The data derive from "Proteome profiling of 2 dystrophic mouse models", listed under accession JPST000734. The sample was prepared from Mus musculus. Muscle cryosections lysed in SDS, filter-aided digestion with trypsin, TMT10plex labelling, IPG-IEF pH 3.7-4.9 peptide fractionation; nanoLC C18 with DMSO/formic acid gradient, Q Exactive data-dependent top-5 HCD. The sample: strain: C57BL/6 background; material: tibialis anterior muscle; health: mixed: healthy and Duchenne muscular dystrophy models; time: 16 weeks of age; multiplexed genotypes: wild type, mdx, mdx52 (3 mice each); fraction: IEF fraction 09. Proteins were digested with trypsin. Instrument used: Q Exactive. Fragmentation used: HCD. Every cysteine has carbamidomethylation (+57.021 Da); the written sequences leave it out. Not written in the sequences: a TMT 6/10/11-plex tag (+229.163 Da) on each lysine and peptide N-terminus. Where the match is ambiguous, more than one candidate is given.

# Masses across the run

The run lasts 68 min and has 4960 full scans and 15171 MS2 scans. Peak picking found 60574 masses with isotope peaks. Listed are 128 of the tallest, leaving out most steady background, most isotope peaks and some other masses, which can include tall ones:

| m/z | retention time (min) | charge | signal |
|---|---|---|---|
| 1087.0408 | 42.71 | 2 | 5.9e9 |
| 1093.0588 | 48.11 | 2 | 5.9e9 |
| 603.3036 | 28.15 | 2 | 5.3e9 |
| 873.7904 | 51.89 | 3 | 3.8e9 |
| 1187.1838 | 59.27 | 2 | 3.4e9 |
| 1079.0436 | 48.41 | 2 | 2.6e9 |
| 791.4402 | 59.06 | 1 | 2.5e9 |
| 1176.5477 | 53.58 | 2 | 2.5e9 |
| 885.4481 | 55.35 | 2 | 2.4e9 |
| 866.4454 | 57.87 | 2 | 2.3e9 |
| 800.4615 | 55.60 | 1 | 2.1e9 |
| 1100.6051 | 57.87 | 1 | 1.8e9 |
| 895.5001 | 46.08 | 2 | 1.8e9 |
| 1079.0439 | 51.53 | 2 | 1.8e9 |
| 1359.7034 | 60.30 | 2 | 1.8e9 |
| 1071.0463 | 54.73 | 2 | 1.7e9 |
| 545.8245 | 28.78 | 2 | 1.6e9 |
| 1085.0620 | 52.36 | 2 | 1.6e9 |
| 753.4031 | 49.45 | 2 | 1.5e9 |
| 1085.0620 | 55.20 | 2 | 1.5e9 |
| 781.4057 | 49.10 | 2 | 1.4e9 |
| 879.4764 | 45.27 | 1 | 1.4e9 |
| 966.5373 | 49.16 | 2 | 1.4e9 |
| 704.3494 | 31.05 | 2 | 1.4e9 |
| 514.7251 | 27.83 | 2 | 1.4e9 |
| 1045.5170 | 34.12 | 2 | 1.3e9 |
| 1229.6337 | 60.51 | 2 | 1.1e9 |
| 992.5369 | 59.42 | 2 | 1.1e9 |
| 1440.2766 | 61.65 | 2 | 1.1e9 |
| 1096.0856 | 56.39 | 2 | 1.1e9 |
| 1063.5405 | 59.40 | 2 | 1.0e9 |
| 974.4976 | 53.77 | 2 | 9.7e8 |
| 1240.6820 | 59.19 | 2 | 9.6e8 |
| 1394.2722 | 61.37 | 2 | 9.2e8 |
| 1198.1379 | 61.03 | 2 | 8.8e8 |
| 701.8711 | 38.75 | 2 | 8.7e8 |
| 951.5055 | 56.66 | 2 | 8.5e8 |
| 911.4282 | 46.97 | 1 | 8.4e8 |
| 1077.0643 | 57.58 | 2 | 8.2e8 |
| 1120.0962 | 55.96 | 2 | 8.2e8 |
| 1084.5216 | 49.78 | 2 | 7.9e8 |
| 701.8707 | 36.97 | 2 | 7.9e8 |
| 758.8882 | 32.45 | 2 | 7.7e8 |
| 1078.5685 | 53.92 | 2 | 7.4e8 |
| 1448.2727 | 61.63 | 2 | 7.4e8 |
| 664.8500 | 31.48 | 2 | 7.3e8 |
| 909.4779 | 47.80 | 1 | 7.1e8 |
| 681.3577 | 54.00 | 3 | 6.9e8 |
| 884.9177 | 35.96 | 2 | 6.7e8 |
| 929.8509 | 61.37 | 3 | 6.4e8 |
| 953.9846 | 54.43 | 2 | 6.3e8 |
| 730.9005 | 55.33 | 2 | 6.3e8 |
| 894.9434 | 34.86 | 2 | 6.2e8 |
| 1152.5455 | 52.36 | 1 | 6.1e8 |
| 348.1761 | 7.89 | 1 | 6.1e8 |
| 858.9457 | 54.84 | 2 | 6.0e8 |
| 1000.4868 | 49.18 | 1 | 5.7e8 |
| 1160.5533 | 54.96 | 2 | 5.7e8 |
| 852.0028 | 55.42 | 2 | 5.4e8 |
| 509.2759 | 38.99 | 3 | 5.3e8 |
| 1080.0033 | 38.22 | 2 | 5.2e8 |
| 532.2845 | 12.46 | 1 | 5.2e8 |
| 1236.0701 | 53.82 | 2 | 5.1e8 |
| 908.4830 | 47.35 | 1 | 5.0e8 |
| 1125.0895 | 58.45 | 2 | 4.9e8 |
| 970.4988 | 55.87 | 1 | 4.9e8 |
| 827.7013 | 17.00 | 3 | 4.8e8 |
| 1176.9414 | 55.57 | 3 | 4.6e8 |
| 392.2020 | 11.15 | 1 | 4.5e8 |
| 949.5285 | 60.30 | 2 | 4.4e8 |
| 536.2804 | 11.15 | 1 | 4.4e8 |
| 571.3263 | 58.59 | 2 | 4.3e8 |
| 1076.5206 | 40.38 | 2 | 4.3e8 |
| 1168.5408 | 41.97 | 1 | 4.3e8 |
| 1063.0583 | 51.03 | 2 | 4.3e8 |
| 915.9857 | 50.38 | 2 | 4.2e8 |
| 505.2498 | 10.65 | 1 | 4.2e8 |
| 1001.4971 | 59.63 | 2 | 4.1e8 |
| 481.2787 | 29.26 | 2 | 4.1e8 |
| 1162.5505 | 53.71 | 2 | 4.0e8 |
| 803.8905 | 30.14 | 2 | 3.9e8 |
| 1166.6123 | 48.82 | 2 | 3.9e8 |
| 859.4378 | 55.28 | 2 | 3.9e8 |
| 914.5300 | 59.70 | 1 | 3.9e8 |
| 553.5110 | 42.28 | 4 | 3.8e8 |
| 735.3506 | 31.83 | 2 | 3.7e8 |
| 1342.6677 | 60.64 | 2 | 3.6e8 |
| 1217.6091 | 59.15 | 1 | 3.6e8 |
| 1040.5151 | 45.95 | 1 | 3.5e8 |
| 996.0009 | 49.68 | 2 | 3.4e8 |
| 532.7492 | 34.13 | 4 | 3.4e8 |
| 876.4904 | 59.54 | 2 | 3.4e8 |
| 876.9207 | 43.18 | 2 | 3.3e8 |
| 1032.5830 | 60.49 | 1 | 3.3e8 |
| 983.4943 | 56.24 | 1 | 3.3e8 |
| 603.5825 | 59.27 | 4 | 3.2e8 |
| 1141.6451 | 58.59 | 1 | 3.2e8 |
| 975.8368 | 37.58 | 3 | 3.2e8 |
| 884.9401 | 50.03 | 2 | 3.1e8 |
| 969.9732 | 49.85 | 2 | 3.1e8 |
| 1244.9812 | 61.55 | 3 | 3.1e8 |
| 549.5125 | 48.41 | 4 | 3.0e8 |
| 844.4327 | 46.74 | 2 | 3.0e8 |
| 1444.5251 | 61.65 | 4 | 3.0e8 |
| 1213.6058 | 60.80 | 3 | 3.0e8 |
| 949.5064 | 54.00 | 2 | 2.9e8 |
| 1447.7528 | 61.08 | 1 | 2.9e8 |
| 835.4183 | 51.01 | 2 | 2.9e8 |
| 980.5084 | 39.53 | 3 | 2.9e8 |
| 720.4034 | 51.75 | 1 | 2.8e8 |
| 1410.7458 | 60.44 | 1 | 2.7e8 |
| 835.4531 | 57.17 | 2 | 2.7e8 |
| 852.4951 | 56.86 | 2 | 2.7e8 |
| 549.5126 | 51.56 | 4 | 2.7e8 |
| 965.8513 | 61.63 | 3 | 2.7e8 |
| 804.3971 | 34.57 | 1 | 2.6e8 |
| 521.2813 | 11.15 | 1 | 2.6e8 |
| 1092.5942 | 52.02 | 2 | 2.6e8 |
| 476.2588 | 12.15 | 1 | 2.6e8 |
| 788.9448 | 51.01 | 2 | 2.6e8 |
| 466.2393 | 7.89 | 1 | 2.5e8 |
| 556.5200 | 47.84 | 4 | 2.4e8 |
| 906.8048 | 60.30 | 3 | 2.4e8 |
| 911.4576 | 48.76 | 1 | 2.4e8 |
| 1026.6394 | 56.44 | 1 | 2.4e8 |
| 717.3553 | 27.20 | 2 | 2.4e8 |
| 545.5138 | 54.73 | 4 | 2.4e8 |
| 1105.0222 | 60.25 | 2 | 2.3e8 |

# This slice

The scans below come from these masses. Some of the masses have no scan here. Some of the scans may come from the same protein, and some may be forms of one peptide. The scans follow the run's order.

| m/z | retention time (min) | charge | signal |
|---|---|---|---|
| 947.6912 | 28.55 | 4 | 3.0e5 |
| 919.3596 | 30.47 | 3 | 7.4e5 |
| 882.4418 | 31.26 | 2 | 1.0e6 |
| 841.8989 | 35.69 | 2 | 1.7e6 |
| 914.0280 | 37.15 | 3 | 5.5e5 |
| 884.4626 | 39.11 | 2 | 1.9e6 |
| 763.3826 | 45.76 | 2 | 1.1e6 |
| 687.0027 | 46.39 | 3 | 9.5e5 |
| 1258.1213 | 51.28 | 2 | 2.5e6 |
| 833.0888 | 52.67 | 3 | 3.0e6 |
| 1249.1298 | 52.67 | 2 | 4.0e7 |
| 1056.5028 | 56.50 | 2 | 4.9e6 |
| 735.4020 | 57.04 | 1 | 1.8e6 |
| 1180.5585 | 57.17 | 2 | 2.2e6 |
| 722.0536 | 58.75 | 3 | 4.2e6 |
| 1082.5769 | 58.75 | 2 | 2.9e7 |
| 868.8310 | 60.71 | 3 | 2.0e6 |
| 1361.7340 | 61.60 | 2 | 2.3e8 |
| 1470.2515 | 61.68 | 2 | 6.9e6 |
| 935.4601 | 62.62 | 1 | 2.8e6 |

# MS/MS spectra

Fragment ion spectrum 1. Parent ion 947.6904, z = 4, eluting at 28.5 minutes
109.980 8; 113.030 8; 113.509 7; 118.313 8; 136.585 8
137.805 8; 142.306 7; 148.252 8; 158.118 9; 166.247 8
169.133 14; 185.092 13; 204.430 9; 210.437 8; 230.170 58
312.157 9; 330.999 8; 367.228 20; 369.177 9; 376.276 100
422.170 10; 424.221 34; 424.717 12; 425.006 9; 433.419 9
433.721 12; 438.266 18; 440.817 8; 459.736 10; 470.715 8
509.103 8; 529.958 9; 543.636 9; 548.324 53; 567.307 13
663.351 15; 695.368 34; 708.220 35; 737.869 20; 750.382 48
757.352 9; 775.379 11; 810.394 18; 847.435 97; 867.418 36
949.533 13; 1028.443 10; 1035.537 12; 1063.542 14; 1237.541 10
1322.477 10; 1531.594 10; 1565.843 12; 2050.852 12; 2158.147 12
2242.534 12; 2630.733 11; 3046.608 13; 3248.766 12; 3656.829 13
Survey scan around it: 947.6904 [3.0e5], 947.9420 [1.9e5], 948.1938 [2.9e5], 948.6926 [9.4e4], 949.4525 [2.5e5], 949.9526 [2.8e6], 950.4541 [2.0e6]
Labelled peaks:
376.28,y1
548.32,y3
663.35,y4
750.38,y5
847.44,y6
424.22,y6++
367.23,b1
438.27,b2
567.31,b3
695.37,b4
810.39,b5
867.42,b6
1063.54,b8
1035.54,a8
185.09,int PS
312.16,int PVD
369.18,int N(deam)GPV
230.17,whole tag
Sequence: HAEQN(deam)GPVDGQGDNPGSQAAEHGADTAVPSDGDK
Conf.: highly likely
Source protein: Heat shock 70 kDa protein 4 (Hspa4, Q61316)

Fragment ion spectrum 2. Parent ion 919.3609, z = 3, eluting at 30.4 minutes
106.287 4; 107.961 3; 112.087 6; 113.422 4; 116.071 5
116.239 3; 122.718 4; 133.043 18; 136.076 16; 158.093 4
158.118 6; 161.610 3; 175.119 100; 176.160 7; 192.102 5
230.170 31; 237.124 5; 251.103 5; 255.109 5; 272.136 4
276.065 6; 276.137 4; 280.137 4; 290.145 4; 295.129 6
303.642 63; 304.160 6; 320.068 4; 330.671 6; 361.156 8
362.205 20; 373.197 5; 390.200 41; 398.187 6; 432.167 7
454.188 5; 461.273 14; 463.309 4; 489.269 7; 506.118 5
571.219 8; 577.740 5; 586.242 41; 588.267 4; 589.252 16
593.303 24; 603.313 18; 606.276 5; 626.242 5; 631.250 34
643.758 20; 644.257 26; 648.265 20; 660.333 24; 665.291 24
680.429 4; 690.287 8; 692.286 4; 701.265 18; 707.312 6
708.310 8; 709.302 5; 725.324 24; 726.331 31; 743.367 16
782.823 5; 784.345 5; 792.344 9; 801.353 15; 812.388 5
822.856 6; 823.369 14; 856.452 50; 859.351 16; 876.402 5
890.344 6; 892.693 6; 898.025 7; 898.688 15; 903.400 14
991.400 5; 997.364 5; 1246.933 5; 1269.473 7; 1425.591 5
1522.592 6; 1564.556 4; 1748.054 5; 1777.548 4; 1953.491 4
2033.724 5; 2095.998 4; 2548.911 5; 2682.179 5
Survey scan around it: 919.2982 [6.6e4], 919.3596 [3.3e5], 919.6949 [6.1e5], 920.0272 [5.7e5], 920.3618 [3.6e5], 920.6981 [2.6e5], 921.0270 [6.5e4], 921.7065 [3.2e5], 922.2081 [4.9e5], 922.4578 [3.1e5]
Labelled peaks:
175.12,y1
290.15,y2
606.28,y4
303.64,y4++
361.16,y5++
454.19,y7++
586.24,y9++
643.76,y10++
701.27,y11++
390.20,b1
489.27,b2
603.31,b3
660.33,b4
158.09,y1-NH3
272.14,y2-H2O
588.27,y4-H2O
589.25,y4-NH3
295.13,y4-NH3++
890.34,y7-NH3
991.40,y8-NH3
1269.47,y10-NH3
743.37,b5-CH4SO
903.40,b6-CH4SO
362.21,a1
461.27,a2
898.03,parent-CH4SO+++
276.07,int CD
432.17,int DCR
506.12,int CDDD
112.09,immonium R-NH3
133.04,immonium C(cam)
136.08,immonium Y
230.17,whole tag
644.26,y10++ 13C
Sequence: CVNGM(ox)CICDDDYTGEDCRDR
Conf.: almost certain
Source protein: Tenascin (Tnc, Q80YX1)

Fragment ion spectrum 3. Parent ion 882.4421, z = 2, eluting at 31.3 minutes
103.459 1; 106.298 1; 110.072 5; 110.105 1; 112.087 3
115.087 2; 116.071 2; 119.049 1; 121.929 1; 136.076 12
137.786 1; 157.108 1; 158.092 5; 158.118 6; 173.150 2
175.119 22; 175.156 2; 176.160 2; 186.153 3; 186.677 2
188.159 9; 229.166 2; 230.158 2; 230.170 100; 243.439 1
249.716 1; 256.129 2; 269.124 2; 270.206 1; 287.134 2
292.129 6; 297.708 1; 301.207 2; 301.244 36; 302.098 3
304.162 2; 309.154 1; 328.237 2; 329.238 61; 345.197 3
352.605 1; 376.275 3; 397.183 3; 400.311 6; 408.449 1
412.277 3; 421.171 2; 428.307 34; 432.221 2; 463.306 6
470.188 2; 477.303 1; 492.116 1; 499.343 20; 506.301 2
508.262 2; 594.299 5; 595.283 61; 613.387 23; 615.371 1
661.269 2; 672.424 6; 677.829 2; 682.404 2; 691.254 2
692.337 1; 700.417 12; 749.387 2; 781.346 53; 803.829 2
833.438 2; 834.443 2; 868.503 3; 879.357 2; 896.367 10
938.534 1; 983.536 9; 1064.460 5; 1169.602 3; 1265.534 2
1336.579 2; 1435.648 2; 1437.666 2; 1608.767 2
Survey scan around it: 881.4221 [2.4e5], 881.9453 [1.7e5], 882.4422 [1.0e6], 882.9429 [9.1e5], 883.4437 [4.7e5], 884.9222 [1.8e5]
Labelled peaks:
175.12,y1
304.16,y2
432.22,y3
595.28,y4
781.35,y6
896.37,y7
1064.46,y9
1265.53,y11
1336.58,y12
1435.65,y13
329.24,b1
428.31,b2
499.34,b3
613.39,b4
700.42,b5
868.50,b7
983.54,b8
1169.60,b10
157.11,y1-H2O
158.09,y1-NH3
287.13,y2-NH3
682.40,b5-H2O
301.24,a1
400.31,a2
672.42,a5
256.13,int SPA
292.13,int YQ
302.10,int N(deam)AD
421.17,int YQE
470.19,int PAN(deam)AD
112.09,immonium R-NH3
136.08,immonium Y
230.17,whole tag
Sequence: VVANSPAN(deam)ADYQER
Conf.: almost certain
Source protein: Isoform 2 of LIM domain-binding protein 3 (Ldb3, Q9JKS4-2) (or a close relative)

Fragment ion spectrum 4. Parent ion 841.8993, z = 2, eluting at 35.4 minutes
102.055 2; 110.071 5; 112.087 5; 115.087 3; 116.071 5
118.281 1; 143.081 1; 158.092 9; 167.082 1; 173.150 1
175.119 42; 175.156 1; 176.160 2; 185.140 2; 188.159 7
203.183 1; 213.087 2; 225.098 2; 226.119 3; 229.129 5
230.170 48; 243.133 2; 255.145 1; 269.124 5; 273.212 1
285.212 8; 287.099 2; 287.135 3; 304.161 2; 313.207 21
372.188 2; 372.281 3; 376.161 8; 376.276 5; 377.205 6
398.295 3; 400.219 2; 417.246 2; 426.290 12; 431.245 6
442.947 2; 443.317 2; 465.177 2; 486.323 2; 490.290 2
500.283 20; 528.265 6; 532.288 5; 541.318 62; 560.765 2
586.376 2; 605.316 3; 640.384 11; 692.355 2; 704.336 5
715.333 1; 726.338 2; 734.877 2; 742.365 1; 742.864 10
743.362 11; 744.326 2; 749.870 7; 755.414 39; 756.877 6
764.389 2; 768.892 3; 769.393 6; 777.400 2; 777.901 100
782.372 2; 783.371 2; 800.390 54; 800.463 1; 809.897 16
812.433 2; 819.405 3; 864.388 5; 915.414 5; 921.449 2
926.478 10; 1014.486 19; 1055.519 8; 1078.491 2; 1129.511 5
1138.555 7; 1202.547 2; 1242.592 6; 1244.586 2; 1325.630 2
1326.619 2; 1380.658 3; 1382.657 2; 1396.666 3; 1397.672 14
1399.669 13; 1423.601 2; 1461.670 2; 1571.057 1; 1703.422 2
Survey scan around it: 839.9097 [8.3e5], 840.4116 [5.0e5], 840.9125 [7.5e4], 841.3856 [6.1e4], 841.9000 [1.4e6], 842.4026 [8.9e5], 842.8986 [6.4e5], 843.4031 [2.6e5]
Labelled peaks:
175.12,y1
304.16,y2
417.25,y3
864.39,y7
1078.49,y9
377.21,b1
490.29,b2
605.32,b3
819.41,b5
158.09,y1-NH3
287.14,y2-NH3
400.22,y3-NH3
500.28,y4-CH4SO
800.39,y7-CH4SO
915.41,y8-CH4SO
1014.49,y9-CH4SO
1129.51,y10-CH4SO
1242.59,y11-CH4SO
426.29,b2-CH4SO
541.32,b3-CH4SO
640.38,b4-CH4SO
755.41,b5-CH4SO
812.43,b6-CH4SO
926.48,b7-CH4SO
1055.52,b8-CH4SO
809.90,parent-CH4SO++
102.06,immonium E
112.09,immonium R-NH3
230.17,whole tag
Sequence: M(ox)LDVDGNEM(ox)IER
Conf.: highly likely
Source protein: Calcium uptake protein 2, mitochondrial (Micu2, Q8CD10)

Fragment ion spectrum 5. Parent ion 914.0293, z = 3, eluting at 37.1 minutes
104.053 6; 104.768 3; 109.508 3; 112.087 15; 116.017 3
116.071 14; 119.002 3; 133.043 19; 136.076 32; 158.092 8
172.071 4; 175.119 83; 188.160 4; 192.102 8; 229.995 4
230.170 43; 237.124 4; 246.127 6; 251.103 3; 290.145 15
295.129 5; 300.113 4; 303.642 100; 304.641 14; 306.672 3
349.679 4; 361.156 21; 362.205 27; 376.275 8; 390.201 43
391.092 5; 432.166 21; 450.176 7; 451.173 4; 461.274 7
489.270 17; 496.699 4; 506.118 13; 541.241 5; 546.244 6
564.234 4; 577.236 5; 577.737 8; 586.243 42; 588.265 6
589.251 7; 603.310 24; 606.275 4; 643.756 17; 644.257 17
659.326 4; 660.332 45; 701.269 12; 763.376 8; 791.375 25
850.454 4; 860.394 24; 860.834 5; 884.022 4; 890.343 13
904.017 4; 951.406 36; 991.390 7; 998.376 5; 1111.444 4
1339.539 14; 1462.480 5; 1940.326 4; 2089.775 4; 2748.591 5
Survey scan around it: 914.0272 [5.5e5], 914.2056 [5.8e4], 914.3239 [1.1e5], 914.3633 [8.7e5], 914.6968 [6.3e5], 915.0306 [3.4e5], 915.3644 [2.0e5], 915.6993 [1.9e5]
Relative to scan 2, this peptide measures about 15.99 Da lighter. The peaks in common include that scan's y1, y2, y4, y4++, y5++, y9++, y10++ and y11++.
Labelled peaks:
175.12,y1
290.15,y2
606.28,y4
303.64,y4++
361.16,y5++
586.24,y9++
643.76,y10++
701.27,y11++
390.20,b1
489.27,b2
603.31,b3
660.33,b4
791.38,b5
951.41,b6
1339.54,b9
158.09,y1-NH3
588.27,y4-H2O
589.25,y4-NH3
295.13,y4-NH3++
890.34,y7-NH3
991.39,y8-NH3
577.24,y9-H2O++
362.21,a1
461.27,a2
763.38,a5
172.07,int NG
391.09,int CDD
432.17,int DCR
506.12,int CDDD
104.05,immonium M
112.09,immonium R-NH3
133.04,immonium C(cam)
136.08,immonium Y
230.17,whole tag
644.26,y10++ 13C
Sequence: CVNGMCICDDDYTGEDCRDR
Conf.: almost certain
Source protein: Tenascin (Tnc, Q80YX1)

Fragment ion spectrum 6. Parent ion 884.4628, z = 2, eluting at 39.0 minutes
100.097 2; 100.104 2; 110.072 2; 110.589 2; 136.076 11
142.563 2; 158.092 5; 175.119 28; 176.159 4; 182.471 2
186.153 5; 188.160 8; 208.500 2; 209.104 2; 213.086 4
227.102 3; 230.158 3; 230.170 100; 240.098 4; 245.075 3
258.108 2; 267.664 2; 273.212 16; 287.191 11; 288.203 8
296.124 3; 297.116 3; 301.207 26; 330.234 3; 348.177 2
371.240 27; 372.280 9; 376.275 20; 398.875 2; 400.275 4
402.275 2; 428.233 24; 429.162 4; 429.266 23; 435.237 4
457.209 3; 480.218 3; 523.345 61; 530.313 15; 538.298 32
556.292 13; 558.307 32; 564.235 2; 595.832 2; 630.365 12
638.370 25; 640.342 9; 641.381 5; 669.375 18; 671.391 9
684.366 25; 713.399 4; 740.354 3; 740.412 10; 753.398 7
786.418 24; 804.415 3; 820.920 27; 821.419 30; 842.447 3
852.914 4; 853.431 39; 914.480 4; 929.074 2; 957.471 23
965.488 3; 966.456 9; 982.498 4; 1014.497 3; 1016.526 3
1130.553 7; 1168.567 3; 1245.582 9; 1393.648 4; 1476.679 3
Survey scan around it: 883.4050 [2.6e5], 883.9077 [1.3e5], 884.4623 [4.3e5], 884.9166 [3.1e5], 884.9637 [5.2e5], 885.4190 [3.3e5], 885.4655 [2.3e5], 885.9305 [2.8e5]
Labelled peaks:
376.28,y1
523.35,y2
638.37,y3
753.40,y4
982.50,y6
301.21,b1
429.27,b2
558.31,b3
671.39,b4
786.42,b5
914.48,b6
1130.55,b8
1245.58,b9
273.21,a1
530.31,a3
230.17,whole tag
Sequence: AQEIDQTN(deam)DFK
Conf.: almost certain
Source protein: Isovaleryl-CoA dehydrogenase, mitochondrial (Ivd, Q9JHI5)

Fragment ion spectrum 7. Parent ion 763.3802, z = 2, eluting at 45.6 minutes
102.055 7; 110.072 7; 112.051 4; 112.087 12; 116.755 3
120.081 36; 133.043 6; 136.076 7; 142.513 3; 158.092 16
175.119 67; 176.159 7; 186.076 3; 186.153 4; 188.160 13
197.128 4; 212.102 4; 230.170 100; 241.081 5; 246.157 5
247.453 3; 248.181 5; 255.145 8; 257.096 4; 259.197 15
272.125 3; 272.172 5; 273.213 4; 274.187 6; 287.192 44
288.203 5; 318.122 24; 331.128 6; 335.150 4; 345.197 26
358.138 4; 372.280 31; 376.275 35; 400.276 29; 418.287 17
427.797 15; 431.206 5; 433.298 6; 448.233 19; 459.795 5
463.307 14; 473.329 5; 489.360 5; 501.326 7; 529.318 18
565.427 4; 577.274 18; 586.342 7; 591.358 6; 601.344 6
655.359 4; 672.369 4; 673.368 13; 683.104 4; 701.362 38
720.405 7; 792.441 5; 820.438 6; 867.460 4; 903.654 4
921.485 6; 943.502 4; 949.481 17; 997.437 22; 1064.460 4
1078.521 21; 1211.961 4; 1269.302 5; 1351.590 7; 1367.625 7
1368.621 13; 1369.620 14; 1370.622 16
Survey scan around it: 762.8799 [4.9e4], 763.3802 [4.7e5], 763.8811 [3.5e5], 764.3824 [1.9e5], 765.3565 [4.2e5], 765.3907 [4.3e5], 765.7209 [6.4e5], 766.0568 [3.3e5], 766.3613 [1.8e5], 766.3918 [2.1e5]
Labelled peaks:
175.12,y1
335.15,y2
448.23,y3
577.27,y4
997.44,y8
287.19,b1
400.28,b2
529.32,b3
586.34,b4
673.37,b5
820.44,b6
949.48,b7
1078.52,b8
158.09,y1-NH3
318.12,y2-NH3
431.21,y3-NH3
655.36,b5-H2O
259.20,a1
372.28,a2
501.33,a3
792.44,a6
921.49,a7
102.06,immonium E
112.09,immonium R-NH3
120.08,immonium F
133.04,immonium C(cam)
230.17,whole tag
Sequence: GLQ(deam)GSFEELCR
Conf.: almost certain
Source protein: Long-chain-fatty-acid--CoA ligase 1 (Acsl1, P41216)

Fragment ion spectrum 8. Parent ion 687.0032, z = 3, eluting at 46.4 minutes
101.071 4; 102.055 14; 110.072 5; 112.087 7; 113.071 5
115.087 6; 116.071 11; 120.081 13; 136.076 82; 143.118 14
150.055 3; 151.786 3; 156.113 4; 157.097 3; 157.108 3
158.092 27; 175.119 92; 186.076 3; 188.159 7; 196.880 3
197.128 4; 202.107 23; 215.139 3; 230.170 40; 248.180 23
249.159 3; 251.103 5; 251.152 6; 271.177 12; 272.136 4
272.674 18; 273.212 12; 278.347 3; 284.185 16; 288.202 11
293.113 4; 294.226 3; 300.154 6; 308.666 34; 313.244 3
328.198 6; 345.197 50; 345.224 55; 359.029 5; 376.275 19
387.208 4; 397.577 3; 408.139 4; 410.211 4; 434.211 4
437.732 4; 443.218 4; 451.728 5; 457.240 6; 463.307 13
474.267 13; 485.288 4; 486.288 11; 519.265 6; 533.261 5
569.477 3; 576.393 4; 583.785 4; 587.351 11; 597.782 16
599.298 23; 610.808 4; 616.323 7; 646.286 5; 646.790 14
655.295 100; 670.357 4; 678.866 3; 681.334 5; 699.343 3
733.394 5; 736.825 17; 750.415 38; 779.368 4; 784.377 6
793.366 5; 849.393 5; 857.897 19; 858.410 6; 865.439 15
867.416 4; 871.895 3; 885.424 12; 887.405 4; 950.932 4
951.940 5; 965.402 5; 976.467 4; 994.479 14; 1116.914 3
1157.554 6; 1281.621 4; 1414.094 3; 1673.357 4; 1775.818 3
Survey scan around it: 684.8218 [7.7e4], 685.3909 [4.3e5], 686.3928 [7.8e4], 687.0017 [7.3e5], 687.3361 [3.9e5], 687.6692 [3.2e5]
Labelled peaks:
175.12,y1
288.20,y2
345.22,y3
474.27,y4
587.35,y5
750.42,y6
865.44,y7
994.48,y8
1157.55,y9
345.20,b1
251.15,b2++
616.32,b3
308.67,b3++
451.73,b6++
533.26,b7++
597.78,b8++
655.30,b9++
736.83,b10++
793.37,b11++
857.90,b12++
157.11,y1-H2O
158.09,y1-NH3
271.18,y2-NH3
328.20,y3-NH3
457.24,y4-NH3
733.39,y6-NH3
976.47,y8-H2O
599.30,b3-NH3
300.15,b3-NH3++
784.38,b5-NH3
885.42,b6-NH3
443.22,b6-NH3++
646.29,b9-H2O++
272.14,int RD
293.11,int YE
408.14,int YED
101.07,immonium Q
102.06,immonium E
112.09,immonium R-NH3
136.08,immonium Y
230.17,whole tag
Sequence: N(deam)RDQGTYEDYLEGLR
Conf.: almost certain
Source protein: Myosin light chain 6B (Myl6b, Q8CI43)

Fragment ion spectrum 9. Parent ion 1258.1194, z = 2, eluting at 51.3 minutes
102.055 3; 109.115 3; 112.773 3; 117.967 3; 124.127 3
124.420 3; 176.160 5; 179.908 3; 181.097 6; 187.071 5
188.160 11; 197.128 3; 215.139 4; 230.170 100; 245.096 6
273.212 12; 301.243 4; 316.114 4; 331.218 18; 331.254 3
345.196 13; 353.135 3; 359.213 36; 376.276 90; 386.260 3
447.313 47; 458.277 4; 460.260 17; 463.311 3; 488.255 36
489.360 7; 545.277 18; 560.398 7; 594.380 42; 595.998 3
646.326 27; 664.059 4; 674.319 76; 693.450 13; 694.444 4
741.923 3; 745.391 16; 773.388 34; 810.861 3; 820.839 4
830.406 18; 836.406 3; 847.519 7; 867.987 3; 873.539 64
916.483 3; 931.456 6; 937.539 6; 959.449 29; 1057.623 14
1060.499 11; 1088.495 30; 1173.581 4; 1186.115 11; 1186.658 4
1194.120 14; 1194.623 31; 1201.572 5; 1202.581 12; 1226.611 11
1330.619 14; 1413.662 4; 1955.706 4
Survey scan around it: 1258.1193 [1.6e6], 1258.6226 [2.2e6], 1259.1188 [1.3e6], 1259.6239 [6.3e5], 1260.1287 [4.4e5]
Labelled peaks:
376.28,y1
447.31,y2
594.38,y3
693.45,y4
937.54,y6
359.21,b1
488.26,b2
545.28,b3
674.32,b4
773.39,b5
830.41,b6
959.45,b7
1088.50,b8
1201.57,b9
1330.62,b10
873.54,y6-CH4SO
1413.66,b11-CH4SO
331.22,a1
460.26,a2
646.33,a4
745.39,a5
931.46,a7
1060.50,a8
1173.58,a9
187.07,int EG
245.10,int PM(ox)
316.11,int EGE
102.06,immonium E
230.17,whole tag
Sequence: EEGEVGEEIEM(ox)TPM(ox)VFAK
Conf.: almost certain
Source protein: Alpha-protein kinase 3 (Alpk3, Q924C5)

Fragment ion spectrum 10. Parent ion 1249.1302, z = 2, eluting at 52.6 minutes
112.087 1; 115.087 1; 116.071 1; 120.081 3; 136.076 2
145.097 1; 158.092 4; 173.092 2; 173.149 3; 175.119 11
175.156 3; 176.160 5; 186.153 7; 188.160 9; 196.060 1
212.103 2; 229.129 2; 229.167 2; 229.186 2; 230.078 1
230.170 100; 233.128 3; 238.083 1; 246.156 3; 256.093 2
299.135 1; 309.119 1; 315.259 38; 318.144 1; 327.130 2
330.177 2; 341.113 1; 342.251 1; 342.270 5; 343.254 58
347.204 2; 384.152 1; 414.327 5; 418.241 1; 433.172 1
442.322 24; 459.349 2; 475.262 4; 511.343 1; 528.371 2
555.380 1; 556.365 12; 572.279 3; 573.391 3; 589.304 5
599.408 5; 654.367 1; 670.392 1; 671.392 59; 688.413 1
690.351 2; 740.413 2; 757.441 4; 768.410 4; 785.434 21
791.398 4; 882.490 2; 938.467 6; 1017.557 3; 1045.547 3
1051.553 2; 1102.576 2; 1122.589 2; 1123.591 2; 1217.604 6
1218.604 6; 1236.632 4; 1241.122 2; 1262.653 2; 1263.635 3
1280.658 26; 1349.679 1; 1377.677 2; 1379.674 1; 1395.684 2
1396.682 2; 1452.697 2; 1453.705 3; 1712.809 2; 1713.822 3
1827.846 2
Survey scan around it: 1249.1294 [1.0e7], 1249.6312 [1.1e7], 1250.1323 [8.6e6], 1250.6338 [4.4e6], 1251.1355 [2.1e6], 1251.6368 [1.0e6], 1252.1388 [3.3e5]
Labelled peaks:
175.12,y1
246.16,y2
347.20,y3
418.24,y4
475.26,y5
589.30,y6
690.35,y7
791.40,y8
938.47,y9
1051.55,y10
1122.59,y11
1280.66,y13
1395.68,y14
1452.70,y15
1712.81,y17
343.25,b1
442.32,b2
556.37,b3
671.39,b4
785.43,b5
882.49,b6
1045.55,b7
1102.58,b8
1217.60,b9
158.09,y1-NH3
229.13,y2-NH3
330.18,y3-NH3
572.28,y6-NH3
1262.65,y13-H2O
1263.64,y13-NH3
1377.68,y14-H2O
654.37,b4-NH3
768.41,b5-NH3
315.26,a1
414.33,a2
528.37,a3
757.44,a5
1017.56,a7
145.10,int TA-CO
173.09,int TA
212.10,int NP
230.08,int ND
318.14,int PYG
327.13,int DNP
433.17,int PYGN(deam)
112.09,immonium R-NH3
120.08,immonium F
136.08,immonium Y
230.17,whole tag
1123.59,y11 13C
1218.60,b9 13C
1396.68,y14 13C
1453.71,y15 13C
1713.82,y17 13C
Sequence: IVNDNPYGN(deam)GTAIFTTNGATAR
Conf.: almost certain
Source protein: Methylmalonate-semialdehyde/malonate-semialdehyde dehydrogenase [acylating], mitochondrial (Aldh6a1, Q9EQ20)

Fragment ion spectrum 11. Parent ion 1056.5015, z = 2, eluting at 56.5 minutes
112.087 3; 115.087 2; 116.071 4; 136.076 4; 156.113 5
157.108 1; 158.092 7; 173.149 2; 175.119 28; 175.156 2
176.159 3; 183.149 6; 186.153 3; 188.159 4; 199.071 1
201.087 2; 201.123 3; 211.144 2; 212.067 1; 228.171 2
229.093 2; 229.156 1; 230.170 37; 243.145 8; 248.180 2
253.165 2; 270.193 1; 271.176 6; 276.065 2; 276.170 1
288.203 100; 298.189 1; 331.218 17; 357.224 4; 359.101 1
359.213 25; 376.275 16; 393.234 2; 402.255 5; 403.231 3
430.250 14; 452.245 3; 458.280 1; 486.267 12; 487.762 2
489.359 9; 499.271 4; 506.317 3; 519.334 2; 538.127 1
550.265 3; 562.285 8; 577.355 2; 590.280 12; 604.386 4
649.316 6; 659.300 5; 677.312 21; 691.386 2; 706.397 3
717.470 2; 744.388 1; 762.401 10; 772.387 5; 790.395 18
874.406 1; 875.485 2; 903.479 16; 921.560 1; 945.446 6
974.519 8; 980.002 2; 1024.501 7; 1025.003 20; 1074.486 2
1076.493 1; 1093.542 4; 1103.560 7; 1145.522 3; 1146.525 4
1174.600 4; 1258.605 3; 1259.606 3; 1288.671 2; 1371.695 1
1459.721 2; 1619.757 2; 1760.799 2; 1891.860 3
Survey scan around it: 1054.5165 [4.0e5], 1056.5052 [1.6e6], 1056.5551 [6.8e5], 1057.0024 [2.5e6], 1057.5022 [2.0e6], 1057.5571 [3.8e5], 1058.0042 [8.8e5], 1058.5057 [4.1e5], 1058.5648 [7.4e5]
Labelled peaks:
175.12,y1
288.20,y2
403.23,y3
550.27,y4
359.21,b1
430.25,b2
590.28,b3
677.31,b4
790.40,b5
903.48,b6
974.52,b7
1103.56,b8
1174.60,b9
157.11,y1-H2O
158.09,y1-NH3
270.19,y2-H2O
271.18,y2-NH3
486.27,y4-CH4SO
874.41,y7-CH4SO
945.45,y8-CH4SO
1074.49,y9-CH4SO
1145.52,y10-CH4SO
1258.61,y11-CH4SO
1371.70,y12-CH4SO
659.30,b4-H2O
772.39,b5-H2O
1760.80,b14-CH4SO
331.22,a1
402.26,a2
562.29,a3
649.32,a4
762.40,a5
875.49,a6
1024.50,parent-CH4SO++
201.09,int AE
201.12,int SI
276.07,int CD
538.13,int CDM(ox)D
112.09,immonium R-NH3
230.17,whole tag
1146.53,y10-CH4SO 13C
1259.61,y11-CH4SO 13C
Sequence: EACSILAEALCDM(ox)DIR
Conf.: almost certain
Source protein: Protein phosphatase 1 regulatory subunit 12B (Ppp1r12b, Q8BG95)

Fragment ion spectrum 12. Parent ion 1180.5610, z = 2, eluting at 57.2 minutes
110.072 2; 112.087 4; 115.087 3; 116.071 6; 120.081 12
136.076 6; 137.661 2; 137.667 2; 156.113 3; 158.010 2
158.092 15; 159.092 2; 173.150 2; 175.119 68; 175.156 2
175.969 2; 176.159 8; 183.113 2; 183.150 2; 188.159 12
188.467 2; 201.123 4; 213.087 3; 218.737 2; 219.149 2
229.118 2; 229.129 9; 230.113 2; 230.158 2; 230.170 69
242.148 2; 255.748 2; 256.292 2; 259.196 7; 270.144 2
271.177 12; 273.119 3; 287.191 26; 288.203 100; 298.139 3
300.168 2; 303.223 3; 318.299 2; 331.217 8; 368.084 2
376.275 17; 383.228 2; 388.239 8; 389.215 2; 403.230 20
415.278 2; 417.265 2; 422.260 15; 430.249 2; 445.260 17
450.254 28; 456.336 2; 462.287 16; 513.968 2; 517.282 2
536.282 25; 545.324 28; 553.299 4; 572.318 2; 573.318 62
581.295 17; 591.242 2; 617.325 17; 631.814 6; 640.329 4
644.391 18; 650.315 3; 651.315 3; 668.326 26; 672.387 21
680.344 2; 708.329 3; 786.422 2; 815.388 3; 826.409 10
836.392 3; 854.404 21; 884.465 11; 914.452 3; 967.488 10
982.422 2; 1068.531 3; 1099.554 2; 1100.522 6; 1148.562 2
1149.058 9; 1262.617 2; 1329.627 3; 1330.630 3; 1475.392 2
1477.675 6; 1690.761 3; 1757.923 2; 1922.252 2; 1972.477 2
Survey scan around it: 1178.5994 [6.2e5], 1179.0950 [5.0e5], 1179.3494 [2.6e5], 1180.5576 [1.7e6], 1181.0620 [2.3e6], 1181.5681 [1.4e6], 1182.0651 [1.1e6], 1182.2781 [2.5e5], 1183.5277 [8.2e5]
Labelled peaks:
175.12,y1
288.20,y2
403.23,y3
617.33,y5
287.19,b1
450.25,b2
581.30,b3
668.33,b4
854.40,b5
967.49,b6
1068.53,b7
158.09,y1-NH3
271.18,y2-NH3
815.39,y7-CH4SO
914.45,y8-CH4SO
1100.52,y10-CH4SO
1329.63,y12-CH4SO
650.32,b4-H2O
836.39,b5-H2O
259.20,a1
422.26,a2
553.30,a3
640.33,a4
826.41,a5
1148.56,parent-CH4SO++
201.12,int EV-CO
229.12,int EV
230.11,int TQ
300.17,int WI
112.09,immonium R-NH3
136.08,immonium Y
159.09,immonium W
230.17,whole tag
1330.63,y12-CH4SO 13C
Sequence: GYMSWITQGEVM(ox)DVDDLR
Conf.: almost certain
Source protein: Voltage-dependent L-type calcium channel subunit alpha-1S (Cacna1s, Q02789)

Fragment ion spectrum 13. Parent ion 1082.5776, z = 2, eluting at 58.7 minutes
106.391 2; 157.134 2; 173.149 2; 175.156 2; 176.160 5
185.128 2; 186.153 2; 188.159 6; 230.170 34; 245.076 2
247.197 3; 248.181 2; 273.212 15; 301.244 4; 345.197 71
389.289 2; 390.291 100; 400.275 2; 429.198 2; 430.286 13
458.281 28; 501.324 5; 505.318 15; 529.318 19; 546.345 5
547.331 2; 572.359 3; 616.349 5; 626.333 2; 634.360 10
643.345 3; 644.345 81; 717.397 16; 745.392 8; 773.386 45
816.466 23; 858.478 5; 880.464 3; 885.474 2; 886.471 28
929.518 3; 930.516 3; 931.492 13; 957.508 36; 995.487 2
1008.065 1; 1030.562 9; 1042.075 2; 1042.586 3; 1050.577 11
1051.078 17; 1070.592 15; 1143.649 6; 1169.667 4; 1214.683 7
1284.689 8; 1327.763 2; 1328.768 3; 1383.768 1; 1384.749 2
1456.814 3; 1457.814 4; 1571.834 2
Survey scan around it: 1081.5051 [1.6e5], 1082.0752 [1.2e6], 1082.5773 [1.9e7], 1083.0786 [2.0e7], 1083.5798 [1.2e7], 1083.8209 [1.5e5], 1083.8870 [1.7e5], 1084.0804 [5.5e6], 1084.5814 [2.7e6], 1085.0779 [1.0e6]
Labelled peaks: none
Sequence: unassigned

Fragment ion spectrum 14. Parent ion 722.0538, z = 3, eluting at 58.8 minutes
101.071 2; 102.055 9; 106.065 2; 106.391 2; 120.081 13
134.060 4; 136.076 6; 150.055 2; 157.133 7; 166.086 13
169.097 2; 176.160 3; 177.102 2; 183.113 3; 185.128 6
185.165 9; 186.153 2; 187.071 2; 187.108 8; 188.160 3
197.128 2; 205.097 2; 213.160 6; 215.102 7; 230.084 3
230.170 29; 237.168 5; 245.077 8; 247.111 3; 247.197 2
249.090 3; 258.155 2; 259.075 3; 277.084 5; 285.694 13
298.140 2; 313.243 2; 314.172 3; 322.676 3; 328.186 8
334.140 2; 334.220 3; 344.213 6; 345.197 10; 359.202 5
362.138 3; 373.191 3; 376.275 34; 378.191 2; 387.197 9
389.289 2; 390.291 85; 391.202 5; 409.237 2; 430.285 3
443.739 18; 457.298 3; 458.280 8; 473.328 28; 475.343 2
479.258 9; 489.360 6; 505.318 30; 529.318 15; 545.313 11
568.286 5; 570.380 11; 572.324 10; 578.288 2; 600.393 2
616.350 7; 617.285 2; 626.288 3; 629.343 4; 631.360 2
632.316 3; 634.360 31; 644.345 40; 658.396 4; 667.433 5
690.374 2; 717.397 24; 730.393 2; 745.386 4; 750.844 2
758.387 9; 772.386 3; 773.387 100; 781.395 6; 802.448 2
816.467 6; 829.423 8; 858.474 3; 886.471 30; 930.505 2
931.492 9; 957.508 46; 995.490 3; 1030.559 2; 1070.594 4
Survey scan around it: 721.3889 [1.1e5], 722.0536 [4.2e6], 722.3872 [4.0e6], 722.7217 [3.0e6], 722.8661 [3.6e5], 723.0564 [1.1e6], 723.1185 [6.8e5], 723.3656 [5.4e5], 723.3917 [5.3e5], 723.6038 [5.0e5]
Labelled peaks: none
Sequence: no peptide assigned

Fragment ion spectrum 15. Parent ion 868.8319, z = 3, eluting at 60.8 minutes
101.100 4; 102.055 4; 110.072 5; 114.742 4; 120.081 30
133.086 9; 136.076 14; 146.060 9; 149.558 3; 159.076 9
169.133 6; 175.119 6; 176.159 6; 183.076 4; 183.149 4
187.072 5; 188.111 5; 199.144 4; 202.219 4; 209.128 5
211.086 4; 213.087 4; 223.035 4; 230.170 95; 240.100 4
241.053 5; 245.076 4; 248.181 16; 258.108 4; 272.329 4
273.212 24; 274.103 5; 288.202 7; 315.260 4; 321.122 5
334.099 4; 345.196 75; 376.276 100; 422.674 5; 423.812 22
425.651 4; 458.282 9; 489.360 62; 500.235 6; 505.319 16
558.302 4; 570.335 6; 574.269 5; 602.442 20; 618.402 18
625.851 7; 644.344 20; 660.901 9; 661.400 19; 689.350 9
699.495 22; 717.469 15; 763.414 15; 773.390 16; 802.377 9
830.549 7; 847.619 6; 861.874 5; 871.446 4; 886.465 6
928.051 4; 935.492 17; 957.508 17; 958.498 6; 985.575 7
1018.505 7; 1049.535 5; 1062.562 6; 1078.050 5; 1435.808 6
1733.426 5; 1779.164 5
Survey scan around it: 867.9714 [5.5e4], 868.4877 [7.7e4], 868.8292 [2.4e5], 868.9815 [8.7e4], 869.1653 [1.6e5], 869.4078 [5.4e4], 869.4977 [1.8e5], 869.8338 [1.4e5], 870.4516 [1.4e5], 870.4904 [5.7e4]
Labelled peaks:
376.28,y1
489.36,y2
423.81,y3++
660.90,y7++
1435.81,y8
345.20,b1
458.28,b2
644.34,b4
773.39,b5
886.47,b6
957.51,b7
102.06,immonium E
230.17,whole tag
Sequence: DLADELALVDVMEDKLK
Conf.: almost certain
Source protein: L-lactate dehydrogenase A chain (Ldha, P06151)

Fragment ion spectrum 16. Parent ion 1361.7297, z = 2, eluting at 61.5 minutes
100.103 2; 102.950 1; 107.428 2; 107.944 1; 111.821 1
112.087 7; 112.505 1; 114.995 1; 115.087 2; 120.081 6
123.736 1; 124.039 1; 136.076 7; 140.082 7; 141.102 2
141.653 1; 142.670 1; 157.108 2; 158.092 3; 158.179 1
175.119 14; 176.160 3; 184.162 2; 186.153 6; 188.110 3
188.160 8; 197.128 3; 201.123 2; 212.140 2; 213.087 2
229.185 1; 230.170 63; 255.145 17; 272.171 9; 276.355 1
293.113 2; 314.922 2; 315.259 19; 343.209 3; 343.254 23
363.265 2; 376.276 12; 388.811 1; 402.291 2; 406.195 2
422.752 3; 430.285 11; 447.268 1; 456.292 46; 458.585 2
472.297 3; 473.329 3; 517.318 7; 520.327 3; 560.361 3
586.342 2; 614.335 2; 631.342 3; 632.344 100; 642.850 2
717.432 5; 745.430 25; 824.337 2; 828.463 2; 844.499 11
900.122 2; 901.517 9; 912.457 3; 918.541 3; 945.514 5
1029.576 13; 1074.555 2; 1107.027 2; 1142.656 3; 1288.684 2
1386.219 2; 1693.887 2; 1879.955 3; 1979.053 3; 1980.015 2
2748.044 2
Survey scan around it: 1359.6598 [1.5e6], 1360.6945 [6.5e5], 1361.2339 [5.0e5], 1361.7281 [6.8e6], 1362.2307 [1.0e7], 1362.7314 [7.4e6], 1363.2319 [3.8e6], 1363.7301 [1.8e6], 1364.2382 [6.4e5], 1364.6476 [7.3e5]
Labelled peaks:
175.12,y1
272.17,y2
343.21,y3
456.29,y4
945.51,y8
1074.56,y9
1288.68,y11
1693.89,y14
343.25,b1
430.29,b2
517.32,b3
632.34,b4
745.43,b5
844.50,b6
901.52,b7
1029.58,b8
1142.66,b9
157.11,y1-H2O
158.09,y1-NH3
255.15,y2-NH3
614.34,b4-H2O
315.26,a1
402.29,a2
717.43,a5
293.11,int YE
406.20,int LYE
112.09,immonium R-NH3
120.08,immonium F
136.08,immonium Y
230.17,whole tag
Sequence: LSSDIVGQLYELTEVQFDLAPR
Conf.: almost certain
Source protein: FYVE and coiled-coil domain-containing protein 1 (Fyco1, Q8VDC1)

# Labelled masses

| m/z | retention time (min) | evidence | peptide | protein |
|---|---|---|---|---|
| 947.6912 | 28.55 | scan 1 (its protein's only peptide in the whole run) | HAEQN(deam)GPVDGQGDNPGSQAAEHGADTAVPSDGDK | Hspa4 (rests on one peptide) |
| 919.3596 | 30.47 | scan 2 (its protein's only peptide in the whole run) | CVNGM(ox)CICDDDYTGEDCRDR | Tnc (rests on one peptide) |
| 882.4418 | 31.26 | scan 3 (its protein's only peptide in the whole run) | VVANSPAN(deam)ADYQER | Ldb3 (or a close relative) (rests on one peptide) |
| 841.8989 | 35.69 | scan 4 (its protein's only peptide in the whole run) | M(ox)LDVDGNEM(ox)IER | Micu2 (rests on one peptide) |
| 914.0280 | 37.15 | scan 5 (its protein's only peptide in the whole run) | CVNGMCICDDDYTGEDCRDR | Tnc (rests on one peptide) |
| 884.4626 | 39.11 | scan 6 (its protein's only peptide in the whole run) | AQEIDQTN(deam)DFK | Ivd (rests on one peptide) |
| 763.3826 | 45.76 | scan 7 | GLQ(deam)GSFEELCR | Acsl1 |
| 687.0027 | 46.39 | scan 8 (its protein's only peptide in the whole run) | N(deam)RDQGTYEDYLEGLR | Myl6b (rests on one peptide) |
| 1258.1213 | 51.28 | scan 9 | EEGEVGEEIEM(ox)TPM(ox)VFAK | Alpk3 |
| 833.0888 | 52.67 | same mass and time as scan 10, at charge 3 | IVNDNPYGN(deam)GTAIFTTNGATAR | Aldh6a1 |
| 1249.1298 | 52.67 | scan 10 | IVNDNPYGN(deam)GTAIFTTNGATAR | Aldh6a1 |
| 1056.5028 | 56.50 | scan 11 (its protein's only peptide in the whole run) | EACSILAEALCDM(ox)DIR | Ppp1r12b (rests on one peptide) |
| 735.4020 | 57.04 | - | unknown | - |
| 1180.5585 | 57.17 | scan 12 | GYMSWITQGEVM(ox)DVDDLR | Cacna1s |
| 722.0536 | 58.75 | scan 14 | unknown | - |
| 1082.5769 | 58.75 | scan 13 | unknown | - |
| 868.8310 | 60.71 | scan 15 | DLADELALVDVMEDKLK | Ldha |
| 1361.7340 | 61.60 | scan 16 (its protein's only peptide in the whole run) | LSSDIVGQLYELTEVQFDLAPR | Fyco1 (rests on one peptide) |
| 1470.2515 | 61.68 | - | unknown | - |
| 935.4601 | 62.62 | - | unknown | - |